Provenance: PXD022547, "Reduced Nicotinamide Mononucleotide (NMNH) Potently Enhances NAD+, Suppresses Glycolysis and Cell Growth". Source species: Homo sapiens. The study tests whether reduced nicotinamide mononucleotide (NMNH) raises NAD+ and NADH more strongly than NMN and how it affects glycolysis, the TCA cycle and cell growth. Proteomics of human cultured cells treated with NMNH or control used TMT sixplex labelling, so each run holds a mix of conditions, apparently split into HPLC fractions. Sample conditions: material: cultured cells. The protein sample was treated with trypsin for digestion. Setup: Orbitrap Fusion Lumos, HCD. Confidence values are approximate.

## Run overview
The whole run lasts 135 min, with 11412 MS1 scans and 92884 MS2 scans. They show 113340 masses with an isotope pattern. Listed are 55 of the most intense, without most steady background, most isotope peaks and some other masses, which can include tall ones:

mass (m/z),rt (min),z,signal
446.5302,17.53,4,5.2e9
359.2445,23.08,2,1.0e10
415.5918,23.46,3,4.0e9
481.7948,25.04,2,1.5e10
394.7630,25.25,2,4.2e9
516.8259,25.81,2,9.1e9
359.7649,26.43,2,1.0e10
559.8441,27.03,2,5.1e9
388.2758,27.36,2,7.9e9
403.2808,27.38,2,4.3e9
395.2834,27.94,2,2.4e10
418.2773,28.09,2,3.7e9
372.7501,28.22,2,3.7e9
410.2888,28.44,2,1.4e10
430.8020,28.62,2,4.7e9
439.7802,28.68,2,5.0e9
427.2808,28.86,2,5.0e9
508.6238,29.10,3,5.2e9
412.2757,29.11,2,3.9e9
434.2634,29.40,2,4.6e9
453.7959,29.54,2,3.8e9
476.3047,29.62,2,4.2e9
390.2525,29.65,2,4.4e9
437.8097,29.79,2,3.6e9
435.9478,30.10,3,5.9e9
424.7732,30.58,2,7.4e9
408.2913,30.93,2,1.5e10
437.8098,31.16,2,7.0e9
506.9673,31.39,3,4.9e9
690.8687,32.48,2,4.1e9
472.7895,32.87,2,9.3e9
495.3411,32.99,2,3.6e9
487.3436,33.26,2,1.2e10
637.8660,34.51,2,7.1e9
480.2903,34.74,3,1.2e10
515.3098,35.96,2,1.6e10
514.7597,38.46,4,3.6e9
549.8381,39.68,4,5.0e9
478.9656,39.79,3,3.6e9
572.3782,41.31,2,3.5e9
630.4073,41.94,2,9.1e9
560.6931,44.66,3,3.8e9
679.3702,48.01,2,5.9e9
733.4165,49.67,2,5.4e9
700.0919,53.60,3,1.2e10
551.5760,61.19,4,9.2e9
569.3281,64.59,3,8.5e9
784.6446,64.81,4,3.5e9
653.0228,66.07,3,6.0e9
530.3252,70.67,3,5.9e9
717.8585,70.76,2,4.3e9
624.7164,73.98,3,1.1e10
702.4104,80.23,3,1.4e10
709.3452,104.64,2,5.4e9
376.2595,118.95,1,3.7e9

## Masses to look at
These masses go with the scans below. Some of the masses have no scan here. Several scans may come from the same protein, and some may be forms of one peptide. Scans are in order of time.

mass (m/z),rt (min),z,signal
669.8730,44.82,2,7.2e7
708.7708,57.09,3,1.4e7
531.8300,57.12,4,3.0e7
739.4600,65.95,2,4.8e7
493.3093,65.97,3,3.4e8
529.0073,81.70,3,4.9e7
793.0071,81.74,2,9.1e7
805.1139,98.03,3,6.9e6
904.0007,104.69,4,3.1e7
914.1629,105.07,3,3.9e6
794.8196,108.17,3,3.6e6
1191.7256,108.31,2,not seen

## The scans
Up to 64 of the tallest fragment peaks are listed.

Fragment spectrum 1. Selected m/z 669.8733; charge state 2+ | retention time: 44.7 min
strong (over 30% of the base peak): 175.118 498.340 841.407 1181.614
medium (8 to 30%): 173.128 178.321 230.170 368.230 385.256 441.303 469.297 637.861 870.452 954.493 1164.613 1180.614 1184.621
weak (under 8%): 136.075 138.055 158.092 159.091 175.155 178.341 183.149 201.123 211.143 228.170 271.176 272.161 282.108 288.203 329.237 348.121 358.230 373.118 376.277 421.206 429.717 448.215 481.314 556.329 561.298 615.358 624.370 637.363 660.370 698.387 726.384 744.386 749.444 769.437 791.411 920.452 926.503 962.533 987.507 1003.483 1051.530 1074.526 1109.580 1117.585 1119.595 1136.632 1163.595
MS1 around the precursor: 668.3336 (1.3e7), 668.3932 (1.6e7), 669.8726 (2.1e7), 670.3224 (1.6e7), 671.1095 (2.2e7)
Identified fragments:
175.12: y1+
954.49: b6+
368.23: y3-NH3+
230.17: intact tag
385.26: y3+
1164.61: b8+
288.20: y2+
1136.63: a8+
698.39: y6+
158.09: y1-NH3+
271.18: y2-NH3+
358.23: b1+
1051.53: b7+
159.09: imm. W
Best candidate: [TMT6plex]-QPWPSEPLR [low]
Source protein: Group 3 secretory phospholipase A2 (PLA2G3, Q9NZ20), if the peptide is right

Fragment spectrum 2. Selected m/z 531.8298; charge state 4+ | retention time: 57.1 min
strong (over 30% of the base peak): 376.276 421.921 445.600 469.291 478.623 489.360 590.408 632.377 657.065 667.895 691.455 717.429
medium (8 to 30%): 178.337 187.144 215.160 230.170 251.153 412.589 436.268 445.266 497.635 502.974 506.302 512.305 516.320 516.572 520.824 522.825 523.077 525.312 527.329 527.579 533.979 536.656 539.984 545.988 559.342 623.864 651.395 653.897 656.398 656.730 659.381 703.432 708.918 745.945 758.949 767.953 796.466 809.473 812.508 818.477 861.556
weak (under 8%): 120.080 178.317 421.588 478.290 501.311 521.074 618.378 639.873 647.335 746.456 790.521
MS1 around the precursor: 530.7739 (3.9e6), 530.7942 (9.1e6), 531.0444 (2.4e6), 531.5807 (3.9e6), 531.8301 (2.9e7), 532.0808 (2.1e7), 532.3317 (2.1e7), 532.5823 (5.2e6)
Identified fragments:
376.28: y1+
445.60: b7+++
421.92: b6+++
489.36: y2+
590.41: y3+
667.90: b7++
691.46: y4+
478.62: b8+++
632.38: b6++
717.43: b8++
512.31: b9+++
230.17: intact tag
527.33: precursor-H2O++++
251.15: b2++
527.58: precursor-NH3++++
623.86: b6-NH3++
659.38: b7-NH3++
545.99: b10+++
559.34: b5-NH3++
767.95: b9++
758.95: b9-H2O++
809.47: b10-H2O++
818.48: b10++
708.92: b8-NH3++
812.51: y10++
861.56: y6+
790.52: y5+
647.34: b3-NH3+
Best candidate: [TMT6plex]-RDYLK[TMT6plex]EAVTTLK[TMT6plex] [high]
Source protein: Leucine-rich PPR motif-containing protein, mitochondrial (LRPPRC, P42704)

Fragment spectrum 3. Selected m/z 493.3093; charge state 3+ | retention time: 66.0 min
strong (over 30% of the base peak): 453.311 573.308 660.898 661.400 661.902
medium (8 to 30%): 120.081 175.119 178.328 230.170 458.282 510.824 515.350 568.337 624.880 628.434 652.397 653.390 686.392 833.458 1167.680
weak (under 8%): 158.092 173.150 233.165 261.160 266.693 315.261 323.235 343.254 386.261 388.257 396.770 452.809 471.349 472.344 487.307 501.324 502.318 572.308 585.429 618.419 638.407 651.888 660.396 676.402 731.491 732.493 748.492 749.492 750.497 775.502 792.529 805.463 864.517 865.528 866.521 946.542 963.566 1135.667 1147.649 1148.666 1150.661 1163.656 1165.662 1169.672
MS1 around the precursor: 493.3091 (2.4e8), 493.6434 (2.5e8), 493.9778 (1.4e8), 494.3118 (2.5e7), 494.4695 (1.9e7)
Identified fragments:
453.31: y5++
573.31: b3+
230.17: intact tag
510.82: y6++
686.39: b4+
175.12: y1+
458.28: b2+
120.08: imm. F
833.46: b5+
515.35: y2-NH3+
628.43: y3-NH3+
568.34: y7++
775.50: y4-NH3+
343.25: b1+
946.54: b6+
233.17: int LF-CO
471.35: int LK[TMT6plex]
805.46: a5+
323.24: y3++
315.26: a1+
396.77: y4++
388.26: y4-NH3++
158.09: y1-NH3+
266.69: y2++
618.42: int FLK[TMT6plex]
261.16: int LF
792.53: y4+
487.31: precursor-H2O+++
1135.67: y7+
Best candidate: [TMT6plex]-LDDLFLK[TMT6plex]R [high]
Source protein: Leucine-rich PPR motif-containing protein, mitochondrial (LRPPRC, P42704)

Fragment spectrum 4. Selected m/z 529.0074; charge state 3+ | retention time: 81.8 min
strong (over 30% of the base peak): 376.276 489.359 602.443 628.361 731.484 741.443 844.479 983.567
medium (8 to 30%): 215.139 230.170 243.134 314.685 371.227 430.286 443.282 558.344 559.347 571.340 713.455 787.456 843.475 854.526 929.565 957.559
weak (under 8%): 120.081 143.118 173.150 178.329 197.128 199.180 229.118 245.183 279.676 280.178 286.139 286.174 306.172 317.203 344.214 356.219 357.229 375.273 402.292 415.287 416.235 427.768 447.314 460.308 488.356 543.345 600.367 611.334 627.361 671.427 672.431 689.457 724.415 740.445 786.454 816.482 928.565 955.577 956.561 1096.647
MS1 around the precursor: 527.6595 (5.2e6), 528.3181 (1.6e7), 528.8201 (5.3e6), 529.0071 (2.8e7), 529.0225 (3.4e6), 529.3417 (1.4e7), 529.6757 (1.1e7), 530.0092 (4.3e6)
Identified fragments:
628.36: b4+
489.36: y2+
741.44: b5+
376.28: y1+
983.57: b7+
602.44: y3+
731.48: y4+
571.34: b3+
854.53: b6+
230.17: intact tag
243.13: int IE
443.28: b2+
215.14: int IE-CO
344.21: b1+
415.29: a2+
955.58: a7+
1096.65: b8+
543.35: a3+
245.18: y2++
611.33: b4-NH3+
356.22: int IIE
600.37: a4+
724.42: b5-NH3+
Best candidate: [TMT6plex]-NVQGIIEILK[TMT6plex] [high]
Source protein: Leucine-rich PPR motif-containing protein, mitochondrial (LRPPRC, P42704)

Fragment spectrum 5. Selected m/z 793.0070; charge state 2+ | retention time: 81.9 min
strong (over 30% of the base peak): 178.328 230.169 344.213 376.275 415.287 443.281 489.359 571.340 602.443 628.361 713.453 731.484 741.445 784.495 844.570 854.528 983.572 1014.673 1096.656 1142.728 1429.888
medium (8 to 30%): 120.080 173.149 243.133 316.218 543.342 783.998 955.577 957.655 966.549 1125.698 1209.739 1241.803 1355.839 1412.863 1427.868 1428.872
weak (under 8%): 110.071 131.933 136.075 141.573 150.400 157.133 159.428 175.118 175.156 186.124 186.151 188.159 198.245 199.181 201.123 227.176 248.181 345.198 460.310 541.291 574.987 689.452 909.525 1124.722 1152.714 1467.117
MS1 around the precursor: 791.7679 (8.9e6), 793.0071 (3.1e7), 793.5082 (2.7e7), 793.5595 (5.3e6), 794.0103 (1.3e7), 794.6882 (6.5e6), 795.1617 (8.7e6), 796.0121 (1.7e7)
Same neutral mass as scan 4, at another charge and at about the same time. Recurring here: that scan's b5+, b6+, b7+, b8+, y1+, y2+, y3+ and y4+.
Identified fragments:
230.17: intact tag
983.57: b7+
344.21: b1+
376.28: y1+
443.28: b2+
741.45: b5+
784.50: precursor-NH3++
628.36: b4+
844.57: y5+
571.34: b3+
1014.67: y7+
489.36: y2+
1096.66: b8+
731.48: y4+
854.53: b6+
602.44: y3+
713.45: a5+
415.29: a2+
1142.73: y8+
1209.74: b9+
1241.80: y9+
316.22: a1+
784.00: precursor-H2O++
543.34: a3+
957.66: y6+
1125.70: y8-NH3+
243.13: int IE
955.58: a7+
966.55: b7-NH3+
1124.72: y8-H2O+
199.18: int II-CO
227.18: int II
Best candidate: [TMT6plex]-NVQGIIEILK[TMT6plex] [high]
Source protein: Leucine-rich PPR motif-containing protein, mitochondrial (LRPPRC, P42704)

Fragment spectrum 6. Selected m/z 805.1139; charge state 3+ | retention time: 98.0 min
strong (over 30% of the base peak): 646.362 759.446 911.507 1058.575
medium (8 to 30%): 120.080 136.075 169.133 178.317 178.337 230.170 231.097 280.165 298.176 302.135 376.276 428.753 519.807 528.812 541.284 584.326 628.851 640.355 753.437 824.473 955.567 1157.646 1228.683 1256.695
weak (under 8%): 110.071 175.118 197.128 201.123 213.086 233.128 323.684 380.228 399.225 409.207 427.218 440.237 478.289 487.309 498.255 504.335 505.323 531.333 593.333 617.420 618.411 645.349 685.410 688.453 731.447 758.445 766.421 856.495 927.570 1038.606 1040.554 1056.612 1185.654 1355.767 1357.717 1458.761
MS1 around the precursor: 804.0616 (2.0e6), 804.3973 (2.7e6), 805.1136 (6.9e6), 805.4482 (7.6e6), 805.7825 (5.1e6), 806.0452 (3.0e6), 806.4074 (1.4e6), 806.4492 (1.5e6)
Identified fragments:
759.45: b4+
1058.58: y10+
646.36: b3+
911.51: y9+
280.17: int PVT-H2O
955.57: b6+
428.75: b5++
584.33: b8-H2O++
1157.65: y11+
824.47: y8+
753.44: y7+
541.28: y5+
640.36: y6+
120.08: imm. F
1256.70: b9+
230.17: intact tag
1228.68: y12+
169.13: int PV-CO
628.85: b9++
519.81: b7-H2O++
528.81: b7++
231.10: int TE
298.18: int PVT
302.14: int TEA
478.29: b6++
175.12: y1+
197.13: int PV
1458.76: y14+
1185.65: b8+
440.24: y4+
531.33: b2+
927.57: a6+
380.23: b4++
1357.72: y13+
427.22: int PVTE
731.45: a4+
1056.61: b7+
1038.61: b7-H2O+
323.68: b3++
856.50: b5+
1355.77: b10+
110.07: imm. H
213.09: int TE-H2O
498.26: int PVTEA
593.33: b8++
201.12: int VT
Best candidate: [TMT6plex]-TK[Lactyl]DLPVTEAVFSALVTGHAR [medium]
Source protein: Leucine-rich PPR motif-containing protein, mitochondrial (LRPPRC, P42704), if the peptide is right

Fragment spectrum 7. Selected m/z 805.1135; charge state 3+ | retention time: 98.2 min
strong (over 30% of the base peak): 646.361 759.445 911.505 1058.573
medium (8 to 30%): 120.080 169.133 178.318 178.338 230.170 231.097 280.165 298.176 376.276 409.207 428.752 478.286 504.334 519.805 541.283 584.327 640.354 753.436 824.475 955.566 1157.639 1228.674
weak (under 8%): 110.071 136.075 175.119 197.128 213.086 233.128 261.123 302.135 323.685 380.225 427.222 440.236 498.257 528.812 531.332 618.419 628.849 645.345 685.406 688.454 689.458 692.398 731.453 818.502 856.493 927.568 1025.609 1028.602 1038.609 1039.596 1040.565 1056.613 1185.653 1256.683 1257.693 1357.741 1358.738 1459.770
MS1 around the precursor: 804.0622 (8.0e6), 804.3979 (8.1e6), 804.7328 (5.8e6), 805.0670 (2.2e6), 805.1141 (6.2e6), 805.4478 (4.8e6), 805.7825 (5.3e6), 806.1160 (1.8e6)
Identified fragments:
759.45: b4+
646.36: b3+
1058.57: y10+
911.51: y9+
280.17: int PVT-H2O
955.57: b6+
428.75: b5++
584.33: b8-H2O++
640.35: y6+
824.48: y8+
120.08: imm. F
541.28: y5+
753.44: y7+
230.17: intact tag
1157.64: y11+
478.29: b6++
169.13: int PV-CO
298.18: int PVT
231.10: int TE
519.81: b7-H2O++
1228.67: y12+
380.23: b4++
1257.69: b9+ isotope
197.13: int PV
1256.68: b9+
302.14: int TEA
440.24: y4+
528.81: b7++
1185.65: b8+
175.12: y1+
628.85: b9++
1038.61: b7-H2O+
731.45: a4+
531.33: b2+
1056.61: b7+
110.07: imm. H
323.69: b3++
213.09: int TE-H2O
927.57: a6+
856.49: b5+
498.26: int PVTEA
1040.57: y10-H2O+
Best candidate: [TMT6plex]-TK[Lactyl]DLPVTEAVFSALVTGHAR [medium]
Source protein: Leucine-rich PPR motif-containing protein, mitochondrial (LRPPRC, P42704), if the peptide is right

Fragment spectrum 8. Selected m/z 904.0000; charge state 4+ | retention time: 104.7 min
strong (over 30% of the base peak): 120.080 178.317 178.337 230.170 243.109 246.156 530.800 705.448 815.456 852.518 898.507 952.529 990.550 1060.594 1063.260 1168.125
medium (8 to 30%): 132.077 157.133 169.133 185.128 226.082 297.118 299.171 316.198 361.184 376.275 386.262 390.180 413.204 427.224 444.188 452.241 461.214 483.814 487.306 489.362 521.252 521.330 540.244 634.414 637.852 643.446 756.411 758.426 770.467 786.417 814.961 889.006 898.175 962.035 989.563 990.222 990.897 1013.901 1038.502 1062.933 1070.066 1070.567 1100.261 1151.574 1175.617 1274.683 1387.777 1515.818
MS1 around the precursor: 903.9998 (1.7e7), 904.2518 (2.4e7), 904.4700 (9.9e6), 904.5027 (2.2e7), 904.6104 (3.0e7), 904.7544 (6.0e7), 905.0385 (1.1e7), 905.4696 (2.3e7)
Identified fragments:
246.16: y2+
230.17: intact tag
1168.13: y19++
530.80: y8++
1063.26: y24+++ isotope
705.45: int AIYK[TMT6plex]
120.08: imm. F
1060.59: y8+
952.53: y21+++
243.11: int NQ
898.51: y20+++ isotope
1013.90: y23+++
521.33: int YK[TMT6plex]
1274.68: y10+
1175.62: y9+
634.41: int IYK[TMT6plex]
361.18: y3+
962.04: y15++
1070.57: y17++ isotope
413.20: int PVTD
185.13: b2+
157.13: a2+
898.18: y20+++
461.21: int ANQF
1062.93: y24+++
299.17: b3+
814.96: y13++
1515.82: y12+
989.56: y7+
1387.78: y11+
427.22: b4+
637.85: y10++
990.22: y22+++
758.43: b7+
1070.07: y17++
Best candidate: LANQFAIYK[TMT6plex]PVTDFFLQLVDAGK[TMT6plex]VDDAR [high]
Source protein: Leucine-rich PPR motif-containing protein, mitochondrial (LRPPRC, P42704)

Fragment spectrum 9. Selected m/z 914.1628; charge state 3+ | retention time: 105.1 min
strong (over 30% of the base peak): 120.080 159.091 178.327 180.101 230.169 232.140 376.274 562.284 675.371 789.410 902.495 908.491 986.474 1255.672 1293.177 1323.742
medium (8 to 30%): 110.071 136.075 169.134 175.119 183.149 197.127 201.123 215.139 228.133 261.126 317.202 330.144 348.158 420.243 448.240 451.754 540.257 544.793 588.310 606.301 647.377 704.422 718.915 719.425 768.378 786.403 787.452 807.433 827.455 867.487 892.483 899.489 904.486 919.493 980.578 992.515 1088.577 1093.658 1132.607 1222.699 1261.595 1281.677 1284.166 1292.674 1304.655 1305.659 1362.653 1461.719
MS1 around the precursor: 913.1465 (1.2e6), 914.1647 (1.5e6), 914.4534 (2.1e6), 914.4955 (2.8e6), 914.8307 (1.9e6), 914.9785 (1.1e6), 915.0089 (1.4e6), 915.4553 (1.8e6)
Identified fragments:
232.14: y2+
230.17: intact tag
789.41: b5+
902.50: b6+
562.28: b3+
908.49: precursor-NH3+++
159.09: imm. W
1323.74: y9+
675.37: b4+
867.49: y5+
1088.58: b7+
317.20: b1+
647.38: a4+
175.12: y1+
1305.66: b9+ isotope
704.42: y4+
136.08: imm. Y
980.58: y6+
1222.70: y8+
1304.66: b9+
228.13: int NI
1093.66: y7+
197.13: int IT-H2O
330.14: y3-NH3+
215.14: int IT
448.24: b2+
718.92: y10++
420.24: a2+
Best candidate: [TMT6plex]-SMNINLWSEITELLYK[TMT6plex]DGR [high]
Source protein: Leucine-rich PPR motif-containing protein, mitochondrial (LRPPRC, P42704)

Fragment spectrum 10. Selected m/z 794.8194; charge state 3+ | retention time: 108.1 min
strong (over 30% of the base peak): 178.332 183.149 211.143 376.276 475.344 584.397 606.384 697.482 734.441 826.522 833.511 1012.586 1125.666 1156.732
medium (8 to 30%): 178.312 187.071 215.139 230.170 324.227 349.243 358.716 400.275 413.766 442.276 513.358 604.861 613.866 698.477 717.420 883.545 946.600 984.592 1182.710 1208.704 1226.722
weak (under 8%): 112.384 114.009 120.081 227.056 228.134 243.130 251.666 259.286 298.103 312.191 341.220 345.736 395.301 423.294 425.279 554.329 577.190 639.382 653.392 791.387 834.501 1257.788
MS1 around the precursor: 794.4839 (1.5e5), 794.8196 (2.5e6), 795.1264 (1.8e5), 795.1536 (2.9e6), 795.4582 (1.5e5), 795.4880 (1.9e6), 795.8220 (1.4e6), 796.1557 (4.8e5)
Identified fragments:
1012.59: b8+
376.28: y1+
475.34: y2+
584.40: b4+
697.48: b5+
606.38: y3+
826.52: b6+
734.44: y4+
1156.73: y8+
833.51: y5+
183.15: int PI-CO
1125.67: b9+
211.14: int PI
1226.72: b10+
883.55: b7+
946.60: y6+
513.36: b3+
324.23: int PIL
230.17: intact tag
1208.70: b10-H2O+
717.42: y4-NH3+
984.59: a8+
187.07: int EG
400.28: b2+
215.14: int LT
1257.79: y9+
228.13: int VQ
423.29: int PILV
341.22: int LVQ
425.28: int LTPI
312.19: int LTP
Best candidate: [TMT6plex]-GLLALEGELTPILVQMVK[TMT6plex] [high]
Source protein: Inositol hexakisphosphate and diphosphoinositol-pentakisphosphate kinase 2 (PPIP5K2, O43314) (or a close relative)

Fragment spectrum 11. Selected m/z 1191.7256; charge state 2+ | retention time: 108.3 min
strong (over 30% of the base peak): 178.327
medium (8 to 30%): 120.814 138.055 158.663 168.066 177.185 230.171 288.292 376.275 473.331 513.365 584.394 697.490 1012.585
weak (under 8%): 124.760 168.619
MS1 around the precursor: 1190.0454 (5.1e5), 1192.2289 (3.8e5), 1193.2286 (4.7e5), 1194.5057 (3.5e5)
Same neutral mass as scan 10, in a different charge state and at about the same time. Recurring here: that scan's b3+, b4+, b8+ and y1+.
Identified fragments:
230.17: intact tag
584.39: b4+
1012.59: b8+
376.28: y1+
513.37: b3+
Best candidate: [TMT6plex]-GLLALEGELTPILVQMVK[TMT6plex] [fairly high]
Source protein: Inositol hexakisphosphate and diphosphoinositol-pentakisphosphate kinase 2 (PPIP5K2, O43314) (or a close relative)

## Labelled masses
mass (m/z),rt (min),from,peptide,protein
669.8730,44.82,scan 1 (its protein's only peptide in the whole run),[TMT6plex]-QPWPSEPLR (only a guess),"PLA2G3, if the peptide is right (rests on one peptide)"
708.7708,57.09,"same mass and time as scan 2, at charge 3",[TMT6plex]-RDYLK[TMT6plex]EAVTTLK[TMT6plex],LRPPRC
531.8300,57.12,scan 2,[TMT6plex]-RDYLK[TMT6plex]EAVTTLK[TMT6plex],LRPPRC
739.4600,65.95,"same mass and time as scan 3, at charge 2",[TMT6plex]-LDDLFLK[TMT6plex]R,LRPPRC
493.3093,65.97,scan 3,[TMT6plex]-LDDLFLK[TMT6plex]R,LRPPRC
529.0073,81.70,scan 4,[TMT6plex]-NVQGIIEILK[TMT6plex],LRPPRC
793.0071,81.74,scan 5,[TMT6plex]-NVQGIIEILK[TMT6plex],LRPPRC
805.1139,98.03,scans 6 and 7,[TMT6plex]-TK[Lactyl]DLPVTEAVFSALVTGHAR (uncertain),"LRPPRC, if the peptide is right"
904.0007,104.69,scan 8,LANQFAIYK[TMT6plex]PVTDFFLQLVDAGK[TMT6plex]VDDAR,LRPPRC
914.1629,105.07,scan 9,[TMT6plex]-SMNINLWSEITELLYK[TMT6plex]DGR,LRPPRC
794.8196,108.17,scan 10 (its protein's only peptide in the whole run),[TMT6plex]-GLLALEGELTPILVQMVK[TMT6plex],PPIP5K2 (or a close relative) (rests on one peptide)
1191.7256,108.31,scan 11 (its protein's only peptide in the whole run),[TMT6plex]-GLLALEGELTPILVQMVK[TMT6plex],PPIP5K2 (or a close relative) (rests on one peptide)

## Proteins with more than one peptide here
- Scans 2, 3, 4, 5, 8 and 9: 5 peptides of Leucine-rich PPR motif-containing protein, mitochondrial (LRPPRC, P42704). These scans cover residues 454-463, 551-569, 1117-1128, 1244-1271 and 1351-1358 of its 1394 residues. Scans 6 and 7 may belong here too.